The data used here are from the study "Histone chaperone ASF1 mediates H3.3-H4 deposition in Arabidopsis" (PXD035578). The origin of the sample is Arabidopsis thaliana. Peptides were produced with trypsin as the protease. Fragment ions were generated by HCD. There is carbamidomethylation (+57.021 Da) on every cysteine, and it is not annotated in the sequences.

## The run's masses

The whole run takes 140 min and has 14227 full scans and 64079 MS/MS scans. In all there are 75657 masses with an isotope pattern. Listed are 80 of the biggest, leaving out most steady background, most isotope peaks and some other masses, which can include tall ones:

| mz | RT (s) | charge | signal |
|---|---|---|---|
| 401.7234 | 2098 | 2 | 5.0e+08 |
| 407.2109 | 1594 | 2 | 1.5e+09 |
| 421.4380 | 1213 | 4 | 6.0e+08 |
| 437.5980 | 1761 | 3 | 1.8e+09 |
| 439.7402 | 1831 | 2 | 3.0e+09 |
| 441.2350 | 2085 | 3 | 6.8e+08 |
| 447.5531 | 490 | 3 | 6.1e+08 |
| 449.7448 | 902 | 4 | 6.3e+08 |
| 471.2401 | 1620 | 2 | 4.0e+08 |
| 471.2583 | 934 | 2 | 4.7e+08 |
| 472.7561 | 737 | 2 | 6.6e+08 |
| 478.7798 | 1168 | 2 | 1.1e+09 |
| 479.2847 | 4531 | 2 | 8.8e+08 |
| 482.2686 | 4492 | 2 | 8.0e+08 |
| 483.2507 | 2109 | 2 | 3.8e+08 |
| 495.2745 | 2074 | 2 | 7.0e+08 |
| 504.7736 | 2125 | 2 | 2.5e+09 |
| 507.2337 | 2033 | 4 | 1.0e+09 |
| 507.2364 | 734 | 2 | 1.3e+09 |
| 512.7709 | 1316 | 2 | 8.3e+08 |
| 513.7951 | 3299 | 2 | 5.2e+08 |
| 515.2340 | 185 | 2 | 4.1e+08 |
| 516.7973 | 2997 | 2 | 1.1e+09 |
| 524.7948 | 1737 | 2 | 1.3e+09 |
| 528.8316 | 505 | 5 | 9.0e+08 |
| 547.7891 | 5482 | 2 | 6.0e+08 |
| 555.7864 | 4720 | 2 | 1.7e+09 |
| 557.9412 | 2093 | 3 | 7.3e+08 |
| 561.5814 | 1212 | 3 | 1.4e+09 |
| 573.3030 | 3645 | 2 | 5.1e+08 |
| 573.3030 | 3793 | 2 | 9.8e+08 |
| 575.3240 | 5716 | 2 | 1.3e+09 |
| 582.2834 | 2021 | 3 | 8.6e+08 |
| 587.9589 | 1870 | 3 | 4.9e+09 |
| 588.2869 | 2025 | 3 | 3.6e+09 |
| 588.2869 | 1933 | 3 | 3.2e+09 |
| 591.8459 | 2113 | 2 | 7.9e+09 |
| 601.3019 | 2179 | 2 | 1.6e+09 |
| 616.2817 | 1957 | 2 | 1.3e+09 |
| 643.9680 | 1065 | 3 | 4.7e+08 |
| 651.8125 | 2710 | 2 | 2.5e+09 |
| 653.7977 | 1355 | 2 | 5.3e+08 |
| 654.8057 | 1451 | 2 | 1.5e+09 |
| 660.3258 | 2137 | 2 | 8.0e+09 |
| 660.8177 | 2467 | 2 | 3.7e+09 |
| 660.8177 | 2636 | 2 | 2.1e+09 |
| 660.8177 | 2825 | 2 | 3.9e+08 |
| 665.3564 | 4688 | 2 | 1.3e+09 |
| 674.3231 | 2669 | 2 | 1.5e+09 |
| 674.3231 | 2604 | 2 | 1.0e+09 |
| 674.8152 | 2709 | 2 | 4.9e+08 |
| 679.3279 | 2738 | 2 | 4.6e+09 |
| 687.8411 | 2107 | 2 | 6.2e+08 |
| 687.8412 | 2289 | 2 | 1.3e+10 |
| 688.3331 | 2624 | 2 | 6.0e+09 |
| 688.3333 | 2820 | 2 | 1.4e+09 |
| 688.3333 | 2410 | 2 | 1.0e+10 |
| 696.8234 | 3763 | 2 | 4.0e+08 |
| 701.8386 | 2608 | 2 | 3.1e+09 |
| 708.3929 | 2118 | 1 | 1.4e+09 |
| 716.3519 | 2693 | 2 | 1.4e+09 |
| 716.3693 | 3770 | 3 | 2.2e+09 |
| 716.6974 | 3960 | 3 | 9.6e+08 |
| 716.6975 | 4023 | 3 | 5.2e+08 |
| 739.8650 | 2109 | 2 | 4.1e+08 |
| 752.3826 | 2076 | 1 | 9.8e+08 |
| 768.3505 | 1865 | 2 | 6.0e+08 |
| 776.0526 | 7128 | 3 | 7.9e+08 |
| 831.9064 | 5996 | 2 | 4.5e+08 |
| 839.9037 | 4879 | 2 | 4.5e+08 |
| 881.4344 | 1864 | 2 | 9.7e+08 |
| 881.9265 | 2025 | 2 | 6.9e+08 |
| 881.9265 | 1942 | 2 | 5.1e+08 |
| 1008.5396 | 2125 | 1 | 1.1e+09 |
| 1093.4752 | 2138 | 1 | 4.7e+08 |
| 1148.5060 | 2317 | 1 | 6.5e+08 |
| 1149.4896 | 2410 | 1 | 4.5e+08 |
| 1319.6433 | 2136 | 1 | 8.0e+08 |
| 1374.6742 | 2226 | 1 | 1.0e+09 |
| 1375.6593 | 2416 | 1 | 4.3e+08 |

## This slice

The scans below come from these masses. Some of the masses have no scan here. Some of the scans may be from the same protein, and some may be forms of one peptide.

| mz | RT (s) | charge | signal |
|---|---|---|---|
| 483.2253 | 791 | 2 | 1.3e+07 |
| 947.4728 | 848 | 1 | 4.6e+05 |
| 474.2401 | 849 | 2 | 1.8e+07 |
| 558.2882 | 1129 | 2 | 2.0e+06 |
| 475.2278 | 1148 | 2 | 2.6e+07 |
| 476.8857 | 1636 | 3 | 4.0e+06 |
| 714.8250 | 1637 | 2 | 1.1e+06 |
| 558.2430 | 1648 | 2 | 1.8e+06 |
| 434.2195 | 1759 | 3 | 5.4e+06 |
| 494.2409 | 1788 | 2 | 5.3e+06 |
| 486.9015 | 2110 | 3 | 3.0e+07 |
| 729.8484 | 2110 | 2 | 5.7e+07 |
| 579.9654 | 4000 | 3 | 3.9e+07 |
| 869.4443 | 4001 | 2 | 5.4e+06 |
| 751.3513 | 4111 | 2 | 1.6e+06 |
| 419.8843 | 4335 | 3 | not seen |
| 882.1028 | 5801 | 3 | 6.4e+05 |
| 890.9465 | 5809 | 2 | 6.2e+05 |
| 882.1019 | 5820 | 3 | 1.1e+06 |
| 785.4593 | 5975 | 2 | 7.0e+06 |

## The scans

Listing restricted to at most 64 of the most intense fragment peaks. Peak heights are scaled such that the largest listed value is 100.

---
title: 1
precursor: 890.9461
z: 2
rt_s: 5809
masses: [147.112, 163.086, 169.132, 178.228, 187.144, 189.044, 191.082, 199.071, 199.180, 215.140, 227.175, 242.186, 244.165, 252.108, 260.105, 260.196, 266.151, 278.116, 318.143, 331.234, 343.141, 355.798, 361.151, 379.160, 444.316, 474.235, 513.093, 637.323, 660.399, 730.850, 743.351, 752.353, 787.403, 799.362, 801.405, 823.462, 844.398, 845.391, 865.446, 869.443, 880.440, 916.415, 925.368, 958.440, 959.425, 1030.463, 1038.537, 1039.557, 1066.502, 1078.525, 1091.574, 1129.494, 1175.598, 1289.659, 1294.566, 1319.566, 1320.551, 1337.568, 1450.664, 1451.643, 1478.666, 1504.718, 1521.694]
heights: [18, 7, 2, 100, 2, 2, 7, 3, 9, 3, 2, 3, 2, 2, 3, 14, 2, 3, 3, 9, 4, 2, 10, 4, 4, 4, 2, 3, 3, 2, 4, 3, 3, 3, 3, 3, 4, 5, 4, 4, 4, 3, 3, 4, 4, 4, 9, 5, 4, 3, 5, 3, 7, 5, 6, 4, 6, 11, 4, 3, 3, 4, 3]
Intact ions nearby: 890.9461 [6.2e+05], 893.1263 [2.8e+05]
Putative peptide: (carb)-FSTLNHTNYSELALK, 90%
Annotation:
| m/z | ion |
|---|---|
| 147.11 | y_1 |
| 260.20 | y_2 |
| 1337.57 | b_11 |
| 361.15 | b_3-H2O |
| 1038.54 | y_9 |
| 331.23 | y_3 |
| 1175.60 | y_10 |
| 163.09 | a_1 |
| 191.08 | b_1 |
| 1320.55 | b_11-NH3 |
| 1289.66 | y_11 |
| 743.35 | b_6 |
| 444.32 | y_4 |
| 474.24 | b_4-H2O |
| 844.40 | b_7 |
| 379.16 | b_3 |
| 1319.57 | b_11-H2O |
| 1450.66 | b_12 |
| 958.44 | b_8 |
| 823.46 | y_7 |
| 787.40 | y_14-NH3^2 |
| 752.35 | b_13-H2O^2 |
| 1521.69 | b_13 |
| 260.11 | b_2-H2O |
| 215.14 | TL internal |
| 242.19 | y_2-H2O |
| 278.12 | b_2 |
| 660.40 | y_6 |
| 252.11 | NH internal |
| 187.14 | TL-CO internal |

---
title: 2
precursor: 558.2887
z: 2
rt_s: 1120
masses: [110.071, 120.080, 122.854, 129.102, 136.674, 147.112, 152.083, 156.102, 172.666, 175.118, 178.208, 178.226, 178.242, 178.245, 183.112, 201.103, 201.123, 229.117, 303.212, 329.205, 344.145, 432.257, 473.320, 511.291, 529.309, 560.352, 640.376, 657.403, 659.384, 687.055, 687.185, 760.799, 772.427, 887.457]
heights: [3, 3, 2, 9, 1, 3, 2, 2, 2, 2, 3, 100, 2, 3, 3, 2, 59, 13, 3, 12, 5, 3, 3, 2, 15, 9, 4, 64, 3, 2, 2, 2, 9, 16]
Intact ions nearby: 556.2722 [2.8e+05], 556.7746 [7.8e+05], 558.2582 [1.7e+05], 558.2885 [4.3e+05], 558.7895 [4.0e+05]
Putative peptide: DLDDPSAVRK, 99%
Annotation:
| m/z | ion |
|---|---|
| 657.40 | y_6 |
| 201.12 | a_2 |
| 887.46 | y_8 |
| 229.12 | b_2 |
| 329.21 | y_6^2 |
| 772.43 | y_7 |
| 560.35 | y_5 |
| 129.10 | y_1-H2O |
| 344.15 | b_3 |
| 640.38 | y_6-NH3 |
| 473.32 | y_4 |
| 147.11 | y_1 |
| 303.21 | y_2 |

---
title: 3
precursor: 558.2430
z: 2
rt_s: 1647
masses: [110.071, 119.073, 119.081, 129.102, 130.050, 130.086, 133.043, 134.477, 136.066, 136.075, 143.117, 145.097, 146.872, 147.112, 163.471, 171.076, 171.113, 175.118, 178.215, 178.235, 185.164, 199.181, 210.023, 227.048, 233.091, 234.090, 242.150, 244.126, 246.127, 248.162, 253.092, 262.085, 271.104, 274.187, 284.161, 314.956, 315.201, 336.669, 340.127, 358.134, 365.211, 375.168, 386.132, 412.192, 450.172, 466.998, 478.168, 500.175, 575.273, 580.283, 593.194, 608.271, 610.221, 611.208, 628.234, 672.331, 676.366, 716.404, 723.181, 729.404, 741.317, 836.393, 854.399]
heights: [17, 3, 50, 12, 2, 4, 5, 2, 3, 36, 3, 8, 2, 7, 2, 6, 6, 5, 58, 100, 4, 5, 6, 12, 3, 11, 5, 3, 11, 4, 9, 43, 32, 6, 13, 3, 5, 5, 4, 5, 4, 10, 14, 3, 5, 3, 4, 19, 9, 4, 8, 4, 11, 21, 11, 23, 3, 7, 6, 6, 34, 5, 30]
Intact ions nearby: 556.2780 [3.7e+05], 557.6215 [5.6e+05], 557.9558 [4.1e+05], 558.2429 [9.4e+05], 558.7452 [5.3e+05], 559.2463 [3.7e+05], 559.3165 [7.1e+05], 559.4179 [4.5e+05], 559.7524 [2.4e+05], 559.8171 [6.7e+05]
Putative peptide: TCLLQNDHD, 99%
Annotation:
| m/z | ion |
|---|---|
| 262.09 | b_2 |
| 741.32 | y_6 |
| 271.10 | y_2 |
| 854.40 | y_7 |
| 611.21 | y_5-NH3 |
| 500.18 | y_4 |
| 110.07 | H immonium |
| 386.13 | y_3 |
| 610.22 | y_5-H2O |
| 234.09 | a_2 |
| 628.23 | y_5 |
| 375.17 | b_3 |
| 253.09 | y_2-H2O |
| 133.04 | C(cam) immonium |
| 358.13 | QND internal |
| 836.39 | y_7-H2O |

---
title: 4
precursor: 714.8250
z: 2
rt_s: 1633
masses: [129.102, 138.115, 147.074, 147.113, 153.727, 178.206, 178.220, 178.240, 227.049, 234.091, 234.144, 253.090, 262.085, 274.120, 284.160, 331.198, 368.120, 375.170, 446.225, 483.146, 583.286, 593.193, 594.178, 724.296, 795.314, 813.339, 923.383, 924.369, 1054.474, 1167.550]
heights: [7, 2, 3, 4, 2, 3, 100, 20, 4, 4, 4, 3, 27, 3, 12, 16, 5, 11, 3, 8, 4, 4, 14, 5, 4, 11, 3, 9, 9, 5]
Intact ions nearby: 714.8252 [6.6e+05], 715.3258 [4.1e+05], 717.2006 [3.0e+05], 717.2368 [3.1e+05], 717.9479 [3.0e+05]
Against scan 3, this peptide measures about 313.16 Da heavier. Shared peaks include scan 3's b_2 and b_3. Shifted by that mass: scan 3's y_4 to 813.34 (y_7 here), y_6 to 1054.47 (y_9 here), y_7 to 1167.55 (y_10 here).
Putative peptide: TCLLQN(deam)DHDPSK, 95%
Annotation:
| m/z | ion |
|---|---|
| 262.09 | b_2 |
| 331.20 | y_3 |
| 813.34 | y_7 |
| 375.17 | b_3 |
| 924.37 | y_8-NH3 |
| 1054.47 | y_9 |
| 483.15 | N(deam)DHD internal |
| 129.10 | y_1-H2O |
| 1167.55 | y_10 |
| 368.12 | N(deam)DH internal |
| 234.14 | y_2 |
| 234.09 | a_2 |
| 583.29 | y_5 |
| 147.11 | y_1 |
| 923.38 | y_8-H2O |
| 446.23 | y_4 |

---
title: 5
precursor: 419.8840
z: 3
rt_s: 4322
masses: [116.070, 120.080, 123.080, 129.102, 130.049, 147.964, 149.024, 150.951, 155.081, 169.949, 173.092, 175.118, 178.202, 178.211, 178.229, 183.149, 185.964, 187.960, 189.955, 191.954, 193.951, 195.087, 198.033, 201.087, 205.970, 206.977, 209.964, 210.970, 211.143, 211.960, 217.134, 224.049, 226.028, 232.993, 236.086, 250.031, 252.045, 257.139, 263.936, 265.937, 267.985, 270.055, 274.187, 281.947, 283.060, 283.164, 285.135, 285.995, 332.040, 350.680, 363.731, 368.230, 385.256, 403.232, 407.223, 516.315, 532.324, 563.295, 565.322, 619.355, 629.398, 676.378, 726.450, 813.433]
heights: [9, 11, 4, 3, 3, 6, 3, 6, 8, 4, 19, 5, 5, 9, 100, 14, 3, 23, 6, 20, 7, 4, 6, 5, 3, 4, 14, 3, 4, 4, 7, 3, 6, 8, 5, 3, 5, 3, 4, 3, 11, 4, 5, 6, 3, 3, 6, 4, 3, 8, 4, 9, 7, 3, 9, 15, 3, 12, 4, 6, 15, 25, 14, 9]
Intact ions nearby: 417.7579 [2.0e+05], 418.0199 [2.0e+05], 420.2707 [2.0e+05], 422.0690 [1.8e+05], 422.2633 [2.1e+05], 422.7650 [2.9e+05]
Putative peptide: AEPFHGSFPRL, 99%
Annotation:
| m/z | ion |
|---|---|
| 676.38 | y_6 |
| 173.09 | a_2 |
| 120.08 | F immonium |
| 813.43 | y_7 |
| 368.23 | y_3-NH3 |
| 407.22 | y_7^2 |
| 385.26 | y_3 |
| 619.36 | y_5 |
| 201.09 | b_2 |
| 532.32 | y_4 |

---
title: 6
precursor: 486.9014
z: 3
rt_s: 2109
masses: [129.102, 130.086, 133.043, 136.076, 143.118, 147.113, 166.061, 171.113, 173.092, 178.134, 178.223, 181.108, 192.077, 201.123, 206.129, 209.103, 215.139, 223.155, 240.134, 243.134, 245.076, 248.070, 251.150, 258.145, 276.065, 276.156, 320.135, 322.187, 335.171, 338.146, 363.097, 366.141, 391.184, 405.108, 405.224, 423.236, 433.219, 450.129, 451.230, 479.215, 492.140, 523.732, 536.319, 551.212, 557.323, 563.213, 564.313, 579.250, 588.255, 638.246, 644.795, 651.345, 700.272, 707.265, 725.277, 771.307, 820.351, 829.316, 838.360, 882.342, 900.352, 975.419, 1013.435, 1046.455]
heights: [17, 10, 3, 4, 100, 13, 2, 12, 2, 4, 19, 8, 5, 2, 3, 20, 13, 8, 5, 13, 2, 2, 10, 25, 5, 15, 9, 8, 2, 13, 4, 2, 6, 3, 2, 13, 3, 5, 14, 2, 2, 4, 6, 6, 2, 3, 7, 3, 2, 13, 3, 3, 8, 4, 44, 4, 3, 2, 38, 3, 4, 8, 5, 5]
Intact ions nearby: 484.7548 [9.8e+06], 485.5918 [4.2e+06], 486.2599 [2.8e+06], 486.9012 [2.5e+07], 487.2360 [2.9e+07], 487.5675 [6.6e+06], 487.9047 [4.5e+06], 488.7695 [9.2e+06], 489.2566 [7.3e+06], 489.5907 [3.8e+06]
Putative peptide: GILEAHLSSCDEK, 99%
Annotation:
| m/z | ion |
|---|---|
| 143.12 | a_2 |
| 725.28 | y_6 |
| 838.36 | y_7 |
| 258.15 | y_2-H2O |
| 209.10 | AH internal |
| 129.10 | y_1-H2O |
| 276.16 | y_2 |
| 451.23 | LEAH internal |
| 147.11 | y_1 |
| 215.14 | LE-CO internal |
| 338.15 | EAH internal |
| 638.25 | y_5 |
| 243.13 | LE internal |
| 171.11 | b_2 |
| 130.09 | y_1-NH3 |
| 251.15 | HL internal |
| 320.14 | EAH-H2O internal |
| 181.11 | AH-CO internal |
| 223.16 | HL-CO internal |
| 975.42 | y_8 |
| 322.19 | AHL internal |
| 391.18 | y_3 |
| 551.21 | y_4 |
| 1046.46 | y_9 |
| 276.07 | CD internal |
| 450.13 | SSCD internal |
| 707.27 | y_6-H2O |
| 363.10 | SCD internal |
| 523.73 | y_9^2 |
| 820.35 | y_7-H2O |
| 405.11 | CDE internal |
| 133.04 | C(cam) immonium |
| 579.25 | y_10-H2O^2 |
| 644.80 | y_11^2 |
| 248.07 | SC internal |
| 588.26 | y_10^2 |
| 492.14 | SCDE internal |
| 201.12 | LS internal |
| 245.08 | DE internal |

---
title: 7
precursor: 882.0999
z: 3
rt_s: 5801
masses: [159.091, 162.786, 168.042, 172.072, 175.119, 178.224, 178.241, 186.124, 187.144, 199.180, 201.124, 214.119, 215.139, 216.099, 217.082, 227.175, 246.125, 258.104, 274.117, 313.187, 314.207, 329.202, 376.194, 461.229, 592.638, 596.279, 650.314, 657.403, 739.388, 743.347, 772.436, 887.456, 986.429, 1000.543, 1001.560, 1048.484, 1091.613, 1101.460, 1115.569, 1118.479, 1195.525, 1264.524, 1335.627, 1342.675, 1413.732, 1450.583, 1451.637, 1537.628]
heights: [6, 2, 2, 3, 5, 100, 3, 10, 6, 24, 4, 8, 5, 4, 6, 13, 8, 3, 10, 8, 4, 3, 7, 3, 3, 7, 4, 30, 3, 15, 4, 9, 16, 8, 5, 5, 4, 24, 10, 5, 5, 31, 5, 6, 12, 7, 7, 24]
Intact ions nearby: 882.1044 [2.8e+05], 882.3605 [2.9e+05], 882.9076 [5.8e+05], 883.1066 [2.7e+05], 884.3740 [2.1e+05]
Compared with scan 2, this peptide measures about 1528.72 Da heavier. Recurring here: scan 2's y_6, y_6^2, y_7 and y_8.
Putative peptide: SEGQAM(ox)QAGELIANLDLDDPSAVRK, 90%
Annotation:
| m/z | ion |
|---|---|
| 657.40 | y_6 |
| 1101.46 | b_11-NH3 |
| 1413.73 | y_13 |
| 1115.57 | y_10 |
| 887.46 | y_8 |
| 1000.54 | y_9 |
| 217.08 | b_2 |
| 1118.48 | b_11 |
| 772.44 | y_7 |
| 329.20 | y_6^2 |

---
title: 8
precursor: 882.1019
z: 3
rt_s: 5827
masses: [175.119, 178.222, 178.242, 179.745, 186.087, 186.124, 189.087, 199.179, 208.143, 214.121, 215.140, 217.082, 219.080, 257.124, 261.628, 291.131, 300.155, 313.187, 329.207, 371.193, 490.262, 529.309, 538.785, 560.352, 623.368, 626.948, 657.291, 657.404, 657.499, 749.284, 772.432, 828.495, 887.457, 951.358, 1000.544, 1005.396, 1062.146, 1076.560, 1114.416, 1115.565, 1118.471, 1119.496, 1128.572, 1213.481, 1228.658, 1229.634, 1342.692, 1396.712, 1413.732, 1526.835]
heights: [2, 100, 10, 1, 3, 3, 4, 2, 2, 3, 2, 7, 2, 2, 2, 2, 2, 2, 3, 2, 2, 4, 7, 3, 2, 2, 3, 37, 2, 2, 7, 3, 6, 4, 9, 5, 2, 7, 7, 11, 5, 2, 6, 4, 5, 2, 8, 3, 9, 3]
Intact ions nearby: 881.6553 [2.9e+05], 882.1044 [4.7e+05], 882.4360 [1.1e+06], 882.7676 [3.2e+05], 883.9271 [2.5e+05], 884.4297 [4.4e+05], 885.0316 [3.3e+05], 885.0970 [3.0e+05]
The same precursor as scan 7 and at about the same time. Recurring here: that scan's b_11, y_6, y_6^2, y_7, y_8, y_9, y_10 and y_13.
Putative peptide: SEGQAM(ox)QAGELIANLDLDDPSAVRK, 99%
Annotation:
| m/z | ion |
|---|---|
| 657.40 | y_6 |
| 1115.57 | y_10 |
| 1413.73 | y_13 |
| 1000.54 | y_9 |
| 1342.69 | y_12 |
| 217.08 | b_2 |
| 772.43 | y_7 |
| 887.46 | y_8 |
| 1118.47 | b_11 |
| 1005.40 | b_10 |
| 1228.66 | y_11 |
| 189.09 | a_2 |
| 1526.84 | y_14 |
| 560.35 | y_5 |
| 329.21 | y_6^2 |
| 1396.71 | y_13-NH3 |
| 257.12 | GQA internal |
| 371.19 | AGEL internal |
| 300.16 | GEL internal |

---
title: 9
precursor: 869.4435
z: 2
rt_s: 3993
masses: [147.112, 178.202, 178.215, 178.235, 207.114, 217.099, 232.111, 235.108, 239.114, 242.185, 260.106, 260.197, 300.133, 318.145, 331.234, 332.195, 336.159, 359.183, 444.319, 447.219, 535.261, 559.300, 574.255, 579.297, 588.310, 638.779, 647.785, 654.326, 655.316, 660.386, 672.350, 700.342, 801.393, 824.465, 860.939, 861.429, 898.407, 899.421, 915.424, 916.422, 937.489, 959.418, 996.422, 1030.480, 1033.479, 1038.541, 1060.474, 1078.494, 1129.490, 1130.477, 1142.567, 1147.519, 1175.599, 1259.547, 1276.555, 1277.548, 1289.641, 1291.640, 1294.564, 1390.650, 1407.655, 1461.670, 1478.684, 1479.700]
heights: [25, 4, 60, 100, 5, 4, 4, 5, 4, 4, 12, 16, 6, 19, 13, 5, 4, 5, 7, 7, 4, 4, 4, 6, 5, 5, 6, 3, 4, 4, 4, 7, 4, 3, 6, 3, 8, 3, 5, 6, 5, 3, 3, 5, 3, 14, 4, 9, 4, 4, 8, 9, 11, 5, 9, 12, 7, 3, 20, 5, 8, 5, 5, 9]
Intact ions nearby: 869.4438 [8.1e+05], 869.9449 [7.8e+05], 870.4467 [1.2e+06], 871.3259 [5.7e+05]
Against scan 1, this peptide measures about 43.01 Da lighter. Recurring here: scan 1's y_1, y_2, y_3, y_4, y_6, y_9, y_10 and y_11. Moved by the same mass: that scan's b_2 to 235.11, b_3 to 336.16, b_6 to 700.34, b_7 to 801.39, b_8 to 915.42.
Putative peptide: FSTLNHTNYSELALK, 99%
Annotation:
| m/z | ion |
|---|---|
| 147.11 | y_1 |
| 1294.56 | b_11 |
| 318.15 | b_3-H2O |
| 260.20 | y_2 |
| 1038.54 | y_9 |
| 331.23 | y_3 |
| 1277.55 | b_11-NH3 |
| 1175.60 | y_10 |
| 1078.49 | b_9 |
| 1276.56 | b_11-H2O |
| 1147.52 | b_10-H2O |
| 898.41 | b_8-NH3 |
| 1407.66 | b_12 |
| 1289.64 | y_11 |
| 700.34 | b_6 |
| 444.32 | y_4 |
| 860.94 | p-NH3^2 |
| 579.30 | y_10-H2O^2 |
| 647.79 | b_11^2 |
| 1478.68 | b_13 |
| 638.78 | b_11-H2O^2 |
| 915.42 | b_8 |
| 207.11 | a_2 |
| 1390.65 | b_12-NH3 |
| 937.49 | y_8 |
| 588.31 | y_10^2 |
| 235.11 | b_2 |
| 1461.67 | b_13-NH3 |
| 672.35 | a_6 |
| 242.19 | y_2-H2O |
| 217.10 | b_2-H2O |
| 1060.47 | b_9-H2O |
| 239.11 | HT internal |
| 660.39 | y_6 |
| 801.39 | b_7 |
| 574.26 | b_10-H2O^2 |
| 336.16 | b_3 |

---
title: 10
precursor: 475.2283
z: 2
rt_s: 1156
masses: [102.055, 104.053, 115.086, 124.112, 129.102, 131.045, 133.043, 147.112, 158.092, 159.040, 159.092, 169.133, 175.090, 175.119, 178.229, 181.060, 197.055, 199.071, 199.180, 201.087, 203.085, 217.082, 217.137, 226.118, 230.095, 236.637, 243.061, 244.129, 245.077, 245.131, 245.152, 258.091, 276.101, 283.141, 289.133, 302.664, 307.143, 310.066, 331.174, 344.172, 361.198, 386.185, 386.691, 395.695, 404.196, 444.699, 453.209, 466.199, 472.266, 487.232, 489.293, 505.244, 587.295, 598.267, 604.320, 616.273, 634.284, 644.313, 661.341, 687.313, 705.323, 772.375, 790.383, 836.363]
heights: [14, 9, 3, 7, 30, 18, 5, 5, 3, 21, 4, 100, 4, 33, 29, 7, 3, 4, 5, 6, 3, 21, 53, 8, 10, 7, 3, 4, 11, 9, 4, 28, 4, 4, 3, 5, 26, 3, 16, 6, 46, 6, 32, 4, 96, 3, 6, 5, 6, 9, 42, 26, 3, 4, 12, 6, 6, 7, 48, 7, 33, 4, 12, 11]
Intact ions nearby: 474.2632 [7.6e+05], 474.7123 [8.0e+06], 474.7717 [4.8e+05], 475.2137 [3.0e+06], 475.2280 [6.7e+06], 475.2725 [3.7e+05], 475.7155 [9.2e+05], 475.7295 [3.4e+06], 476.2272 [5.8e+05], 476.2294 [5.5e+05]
Putative peptide: LMAETPCK, 99%
Annotation:
| m/z | ion |
|---|---|
| 404.20 | y_3 |
| 217.14 | a_2 |
| 705.32 | y_6 |
| 129.10 | y_1-H2O |
| 505.24 | y_4 |
| 307.14 | y_2 |
| 102.06 | E immonium |
| 836.36 | y_7 |
| 104.05 | M immonium |
| 245.13 | b_2 |
| 487.23 | y_4-H2O |
| 687.31 | y_6-H2O |
| 634.28 | y_5 |
| 386.19 | y_3-H2O |
| 616.27 | y_5-H2O |
| 147.11 | y_1 |
| 133.04 | C(cam) immonium |
| 289.13 | y_2-H2O |

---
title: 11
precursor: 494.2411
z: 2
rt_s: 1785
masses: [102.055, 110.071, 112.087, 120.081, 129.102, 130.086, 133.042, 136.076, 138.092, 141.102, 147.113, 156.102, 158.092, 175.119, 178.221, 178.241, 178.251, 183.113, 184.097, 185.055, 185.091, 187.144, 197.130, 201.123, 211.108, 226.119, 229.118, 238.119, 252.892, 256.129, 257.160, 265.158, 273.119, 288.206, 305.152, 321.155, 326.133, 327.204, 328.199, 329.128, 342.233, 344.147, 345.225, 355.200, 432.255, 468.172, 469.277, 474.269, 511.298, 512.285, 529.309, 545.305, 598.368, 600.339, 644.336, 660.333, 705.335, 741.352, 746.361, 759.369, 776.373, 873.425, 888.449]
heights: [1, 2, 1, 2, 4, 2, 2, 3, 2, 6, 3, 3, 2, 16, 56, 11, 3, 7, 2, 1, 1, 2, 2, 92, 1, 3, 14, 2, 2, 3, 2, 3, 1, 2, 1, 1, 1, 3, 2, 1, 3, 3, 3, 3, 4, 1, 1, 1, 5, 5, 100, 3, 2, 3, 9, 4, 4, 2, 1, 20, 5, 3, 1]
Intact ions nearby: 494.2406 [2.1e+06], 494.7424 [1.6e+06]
Compared with scan 2, this peptide measures about 128.10 Da lighter. Recurring here: scan 2's b_2 and b_3. Moved by the same mass, divided by the ion's charge: scan 2's y_2 to 175.12 (y_1 here), y_4 to 345.23 (y_3 here), y_5 to 432.26 (y_4 here), y_6 to 529.31 (y_5 here), y_6^2 to 265.16 (y_5^2 here).
Putative peptide: DLDDPSAVR, 99%
Annotation:
| m/z | ion |
|---|---|
| 529.31 | y_5 |
| 201.12 | a_2 |
| 759.37 | y_7 |
| 175.12 | y_1 |
| 229.12 | b_2 |
| 644.34 | y_6 |
| 512.29 | y_5-NH3 |
| 511.30 | y_5-H2O |
| 432.26 | y_4 |
| 265.16 | y_5^2 |
| 256.13 | PSA internal |
| 355.20 | PSAV internal |
| 344.15 | b_3 |
| 345.23 | y_3 |
| 257.16 | y_2-NH3 |
| 741.35 | y_7-H2O |
| 238.12 | PSA-H2O internal |
| 328.20 | y_3-NH3 |
| 158.09 | y_1-NH3 |
| 112.09 | R-NH3 immonium |
| 211.11 | b_2-H2O |
| 326.13 | b_3-H2O |
| 185.09 | PS internal |

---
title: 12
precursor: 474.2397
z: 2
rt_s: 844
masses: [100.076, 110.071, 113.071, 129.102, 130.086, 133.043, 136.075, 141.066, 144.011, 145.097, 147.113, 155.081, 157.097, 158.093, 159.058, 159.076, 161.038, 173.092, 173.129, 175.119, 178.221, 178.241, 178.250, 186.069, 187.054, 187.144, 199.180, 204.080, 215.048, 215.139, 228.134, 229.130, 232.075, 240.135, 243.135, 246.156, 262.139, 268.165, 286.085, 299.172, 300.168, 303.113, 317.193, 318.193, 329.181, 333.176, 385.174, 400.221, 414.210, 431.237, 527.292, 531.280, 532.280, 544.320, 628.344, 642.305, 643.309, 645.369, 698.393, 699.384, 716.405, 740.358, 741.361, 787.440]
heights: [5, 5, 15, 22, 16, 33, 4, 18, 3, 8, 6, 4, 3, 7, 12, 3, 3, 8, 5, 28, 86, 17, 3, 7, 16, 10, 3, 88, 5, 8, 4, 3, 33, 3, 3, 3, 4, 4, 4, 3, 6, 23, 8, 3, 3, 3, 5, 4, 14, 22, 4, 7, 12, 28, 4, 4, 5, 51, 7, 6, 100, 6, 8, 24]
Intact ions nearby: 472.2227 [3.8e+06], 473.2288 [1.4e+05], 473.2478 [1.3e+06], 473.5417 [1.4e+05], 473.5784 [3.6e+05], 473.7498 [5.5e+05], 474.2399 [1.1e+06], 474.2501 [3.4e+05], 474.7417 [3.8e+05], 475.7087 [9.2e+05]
Putative peptide: CAATLNAAR, 99%
Annotation:
| m/z | ion |
|---|---|
| 716.41 | y_7 |
| 204.08 | a_2 |
| 645.37 | y_6 |
| 232.08 | b_2 |
| 133.04 | a_1 |
| 544.32 | y_5 |
| 175.12 | y_1 |
| 787.44 | y_8 |
| 303.11 | b_3 |
| 431.24 | y_4 |
| 414.21 | y_4-NH3 |
| 187.14 | TL-CO internal |
| 215.14 | TL internal |
| 317.19 | y_3 |
| 173.09 | AT internal |
| 145.10 | AT-CO internal |
| 698.39 | y_7-H2O |
| 158.09 | y_1-NH3 |
| 699.38 | y_7-NH3 |
| 300.17 | y_3-NH3 |
| 527.29 | y_5-NH3 |
| 628.34 | y_6-NH3 |
| 155.08 | AT-H2O internal |
| 400.22 | ATLN internal |
| 228.13 | LN internal |
| 329.18 | TLN internal |
| 299.17 | LNA internal |
| 229.13 | y_2-NH3 |
| 246.16 | y_2 |

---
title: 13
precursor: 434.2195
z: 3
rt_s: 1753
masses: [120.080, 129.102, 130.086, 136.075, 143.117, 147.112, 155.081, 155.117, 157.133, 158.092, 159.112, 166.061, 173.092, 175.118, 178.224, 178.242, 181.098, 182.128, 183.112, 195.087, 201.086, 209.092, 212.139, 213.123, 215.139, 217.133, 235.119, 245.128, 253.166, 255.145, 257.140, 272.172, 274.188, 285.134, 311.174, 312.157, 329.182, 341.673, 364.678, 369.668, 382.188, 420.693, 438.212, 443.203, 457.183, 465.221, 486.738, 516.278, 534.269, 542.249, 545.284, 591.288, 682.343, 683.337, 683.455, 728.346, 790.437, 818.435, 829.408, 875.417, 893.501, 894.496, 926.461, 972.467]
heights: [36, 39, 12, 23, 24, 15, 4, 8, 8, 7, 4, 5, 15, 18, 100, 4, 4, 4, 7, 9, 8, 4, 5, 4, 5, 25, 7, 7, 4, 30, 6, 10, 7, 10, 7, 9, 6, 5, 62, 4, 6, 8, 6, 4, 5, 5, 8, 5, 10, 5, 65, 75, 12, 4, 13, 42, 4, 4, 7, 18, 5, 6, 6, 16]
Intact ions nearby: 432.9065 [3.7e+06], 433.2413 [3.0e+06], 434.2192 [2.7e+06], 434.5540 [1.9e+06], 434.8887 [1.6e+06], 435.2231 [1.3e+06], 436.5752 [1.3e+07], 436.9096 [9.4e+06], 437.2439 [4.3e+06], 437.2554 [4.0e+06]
Putative peptide: KAEPFHGS(fo)FPR, 90%
Annotation:
| m/z | ion |
|---|---|
| 591.29 | y_5 |
| 364.68 | y_6^2 |
| 728.35 | y_6 |
| 120.08 | F immonium |
| 255.15 | y_2-NH3 |
| 217.13 | PF-CO internal |
| 875.42 | y_7 |
| 175.12 | y_1 |
| 972.47 | y_8 |
| 173.09 | AE-CO internal |
| 534.27 | y_4 |
| 285.13 | FH internal |
| 272.17 | y_2 |
| 195.09 | HG internal |
| 312.16 | b_3-NH3 |
| 486.74 | y_8^2 |
| 201.09 | AE internal |
| 311.17 | b_3-H2O |
| 158.09 | y_1-NH3 |
| 183.11 | b_2-NH3 |
| 245.13 | PF internal |
| 257.14 | FH-CO internal |
| 329.18 | b_3 |
| 438.21 | y_7^2 |
| 382.19 | PFH internal |
| 542.25 | y_9-H2O^2 |
| 457.18 | FHGS(fo) internal |
| 182.13 | b_2-H2O |

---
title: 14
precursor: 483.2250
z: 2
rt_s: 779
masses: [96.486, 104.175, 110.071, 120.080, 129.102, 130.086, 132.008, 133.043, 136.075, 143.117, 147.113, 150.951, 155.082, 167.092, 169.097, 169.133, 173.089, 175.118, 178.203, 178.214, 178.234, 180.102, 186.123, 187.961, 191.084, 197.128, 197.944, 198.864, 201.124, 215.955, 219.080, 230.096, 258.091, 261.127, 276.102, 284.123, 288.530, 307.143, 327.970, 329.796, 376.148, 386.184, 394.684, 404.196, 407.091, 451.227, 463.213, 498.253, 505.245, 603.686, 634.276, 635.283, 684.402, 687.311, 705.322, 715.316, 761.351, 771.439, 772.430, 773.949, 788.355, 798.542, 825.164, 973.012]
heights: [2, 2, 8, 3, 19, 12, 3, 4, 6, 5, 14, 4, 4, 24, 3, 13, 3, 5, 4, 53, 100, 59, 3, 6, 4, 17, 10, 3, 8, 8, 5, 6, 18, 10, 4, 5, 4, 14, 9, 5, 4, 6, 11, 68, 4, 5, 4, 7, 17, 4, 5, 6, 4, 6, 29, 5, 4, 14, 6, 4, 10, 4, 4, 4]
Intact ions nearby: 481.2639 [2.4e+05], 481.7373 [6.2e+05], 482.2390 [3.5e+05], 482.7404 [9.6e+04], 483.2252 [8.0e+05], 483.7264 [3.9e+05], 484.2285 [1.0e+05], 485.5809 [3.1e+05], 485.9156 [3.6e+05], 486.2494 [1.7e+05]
Compared with scan 10, this peptide measures about 15.99 Da heavier. The peaks in common include scan 10's y_1, y_2, y_3, y_4 and y_6. Moved by the same mass: that scan's b_2 to 261.13.
Putative peptide: LM(ox)AETPCK, 99%
Annotation:
| m/z | ion |
|---|---|
| 404.20 | y_3 |
| 705.32 | y_6 |
| 129.10 | y_1-H2O |
| 505.25 | y_4 |
| 197.13 | b_2-CH4SO |
| 147.11 | y_1 |
| 307.14 | y_2 |
| 130.09 | y_1-NH3 |
| 261.13 | b_2 |
| 788.36 | y_7-CH4SO |
| 498.25 | b_5-CH4SO |
| 386.18 | y_3-H2O |
| 687.31 | y_6-H2O |
| 451.23 | p-CH4SO^2 |
| 133.04 | C(cam) immonium |

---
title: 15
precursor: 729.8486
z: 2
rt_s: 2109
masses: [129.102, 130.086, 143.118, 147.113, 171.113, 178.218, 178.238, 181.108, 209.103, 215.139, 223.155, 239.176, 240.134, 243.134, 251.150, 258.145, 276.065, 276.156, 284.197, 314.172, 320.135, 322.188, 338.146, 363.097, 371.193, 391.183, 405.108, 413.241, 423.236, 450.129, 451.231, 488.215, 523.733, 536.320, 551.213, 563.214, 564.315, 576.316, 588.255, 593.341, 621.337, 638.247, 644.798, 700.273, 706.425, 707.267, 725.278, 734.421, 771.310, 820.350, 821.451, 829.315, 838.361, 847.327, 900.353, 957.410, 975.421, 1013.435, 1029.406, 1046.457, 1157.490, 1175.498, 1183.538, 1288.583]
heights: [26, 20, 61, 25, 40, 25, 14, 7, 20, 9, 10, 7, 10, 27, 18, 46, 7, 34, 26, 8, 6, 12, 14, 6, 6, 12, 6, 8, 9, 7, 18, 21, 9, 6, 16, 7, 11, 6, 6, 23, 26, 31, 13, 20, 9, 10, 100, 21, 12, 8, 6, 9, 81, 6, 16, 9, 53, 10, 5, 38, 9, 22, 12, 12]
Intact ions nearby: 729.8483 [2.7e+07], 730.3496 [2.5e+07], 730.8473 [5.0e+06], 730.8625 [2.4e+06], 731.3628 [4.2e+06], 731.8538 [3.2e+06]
The same neutral mass as scan 6, at another charge and at about the same time. The peaks in common include that scan's y_5, y_6, y_7, y_8, y_9, y_9^2, y_10^2 and y_11^2.
Putative peptide: GILEAHLSSCDEK, 99%
Annotation:
| m/z | ion |
|---|---|
| 725.28 | y_6 |
| 838.36 | y_7 |
| 143.12 | a_2 |
| 975.42 | y_8 |
| 258.15 | y_2-H2O |
| 171.11 | b_2 |
| 1046.46 | y_9 |
| 276.16 | y_2 |
| 638.25 | y_5 |
| 243.13 | LE internal |
| 284.20 | b_3 |
| 621.34 | b_6 |
| 129.10 | y_1-H2O |
| 147.11 | y_1 |
| 593.34 | a_6 |
| 1175.50 | y_10 |
| 488.22 | y_8^2 |
| 734.42 | b_7 |
| 209.10 | AH internal |
| 130.09 | y_1-NH3 |
| 251.15 | HL internal |
| 451.23 | LEAH internal |
| 551.21 | y_4 |
| 338.15 | EAH internal |
| 644.80 | y_11^2 |
| 1183.54 | b_11 |
| 322.19 | AHL internal |
| 391.18 | y_3 |
| 1288.58 | y_11 |
| 707.27 | y_6-H2O |
| 223.16 | HL-CO internal |
| 706.43 | a_7 |
| 957.41 | y_8-H2O |
| 215.14 | LE-CO internal |
| 1157.49 | y_10-H2O |
| 523.73 | y_9^2 |
| 314.17 | LEA internal |
| 820.35 | y_7-H2O |
| 413.24 | b_4 |
| 450.13 | SSCD internal |
| 181.11 | AH-CO internal |
| 276.07 | CD internal |
| 320.14 | EAH-H2O internal |
| 588.26 | y_10^2 |
| 821.45 | b_8 |
| 363.10 | SCD internal |
| 405.11 | CDE internal |

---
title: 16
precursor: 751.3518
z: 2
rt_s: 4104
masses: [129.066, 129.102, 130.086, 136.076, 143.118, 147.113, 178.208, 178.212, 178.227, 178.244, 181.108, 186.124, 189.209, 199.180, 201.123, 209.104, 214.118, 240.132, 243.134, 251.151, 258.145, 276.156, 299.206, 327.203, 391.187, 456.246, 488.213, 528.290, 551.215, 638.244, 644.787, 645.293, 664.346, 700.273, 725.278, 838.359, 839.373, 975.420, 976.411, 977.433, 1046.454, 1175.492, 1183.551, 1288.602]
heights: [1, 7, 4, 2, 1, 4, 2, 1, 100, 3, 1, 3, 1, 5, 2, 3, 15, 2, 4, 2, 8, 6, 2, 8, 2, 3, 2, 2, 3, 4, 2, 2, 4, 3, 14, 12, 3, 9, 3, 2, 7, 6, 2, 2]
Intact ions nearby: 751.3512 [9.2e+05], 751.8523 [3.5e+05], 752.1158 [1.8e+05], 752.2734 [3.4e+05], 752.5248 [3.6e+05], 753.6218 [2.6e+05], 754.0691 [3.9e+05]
Relative to scan 15, this peptide measures about 43.01 Da heavier. Shared peaks include scan 15's y_6, y_7, y_8, y_8^2, y_9, y_10, y_11 and y_11^2. Shifted by that mass: that scan's b_2 to 214.12, b_3 to 327.20, b_4 to 456.25, b_6 to 664.35.
Putative peptide: (carb)-GILEAHLSSCDEK, 85%
Annotation:
| m/z | ion |
|---|---|
| 214.12 | b_2 |
| 725.28 | y_6 |
| 838.36 | y_7 |
| 975.42 | y_8 |
| 327.20 | b_3 |
| 258.15 | y_2-H2O |
| 1046.45 | y_9 |
| 129.10 | y_1-H2O |
| 276.16 | y_2 |
| 1175.49 | y_10 |
| 130.09 | y_1-NH3 |
| 664.35 | b_6 |
| 147.11 | y_1 |
| 638.24 | y_5 |
| 243.13 | LE internal |
| 456.25 | b_4 |
| 186.12 | a_2 |
| 209.10 | AH internal |
| 551.22 | y_4 |
| 488.21 | y_8^2 |
| 251.15 | HL internal |
| 201.12 | LS internal |
| 645.29 | y_11^2 13C |
| 391.19 | y_3 |
| 1288.60 | y_11 |
| 299.21 | a_3 |
| 644.79 | y_11^2 |
| 181.11 | AH-CO internal |

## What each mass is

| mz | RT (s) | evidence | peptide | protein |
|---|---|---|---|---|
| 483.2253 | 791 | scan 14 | LM(ox)AETPCK | ACC1 (or a close relative) |
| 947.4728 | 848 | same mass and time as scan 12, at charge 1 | CAATLNAAR | ACC1 (or a close relative) |
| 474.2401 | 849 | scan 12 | CAATLNAAR | ACC1 (or a close relative) |
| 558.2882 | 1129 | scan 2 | DLDDPSAVRK | ACC1 (or a close relative) |
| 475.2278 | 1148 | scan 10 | LMAETPCK | ACC1 (or a close relative) |
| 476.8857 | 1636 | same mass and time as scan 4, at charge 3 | TCLLQN(deam)DHDPSK | ACC1 (or a close relative) |
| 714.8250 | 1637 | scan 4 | TCLLQN(deam)DHDPSK | ACC1 (or a close relative) |
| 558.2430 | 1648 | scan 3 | TCLLQNDHD | ACC1 (or a close relative) |
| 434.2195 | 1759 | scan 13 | KAEPFHGS(fo)FPR | ACC1 |
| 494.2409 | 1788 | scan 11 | DLDDPSAVR | ACC1 (or a close relative) |
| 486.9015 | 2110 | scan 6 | GILEAHLSSCDEK | ACC1 (or a close relative) |
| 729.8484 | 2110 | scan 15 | GILEAHLSSCDEK | ACC1 (or a close relative) |
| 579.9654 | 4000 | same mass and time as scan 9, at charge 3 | FSTLNHTNYSELALK | ACC1 |
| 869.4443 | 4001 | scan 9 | FSTLNHTNYSELALK | ACC1 |
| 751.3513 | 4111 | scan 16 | (carb)-GILEAHLSSCDEK | ACC1 (or a close relative) |
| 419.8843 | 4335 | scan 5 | AEPFHGSFPRL | ACC1 |
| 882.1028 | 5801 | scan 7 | SEGQAM(ox)QAGELIANLDLDDPSAVRK | ACC1 |
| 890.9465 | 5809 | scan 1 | (carb)-FSTLNHTNYSELALK | ACC1 |
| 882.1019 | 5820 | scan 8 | SEGQAM(ox)QAGELIANLDLDDPSAVRK | ACC1 |
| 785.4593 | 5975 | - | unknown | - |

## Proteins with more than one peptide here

- Scans 1, 2, 3, 4, 5, 6, 7, 8, 9, 10, 11, 12, 13, 14, 15 and 16: 11 peptides of Acetyl-CoA carboxylase 1 (ACC1, Q38970). These scans cover residues 667-686, 729-764, 778-786, 862-874 and 981-995 of its 2254 residues. 7 of the peptides could also come from a close relative.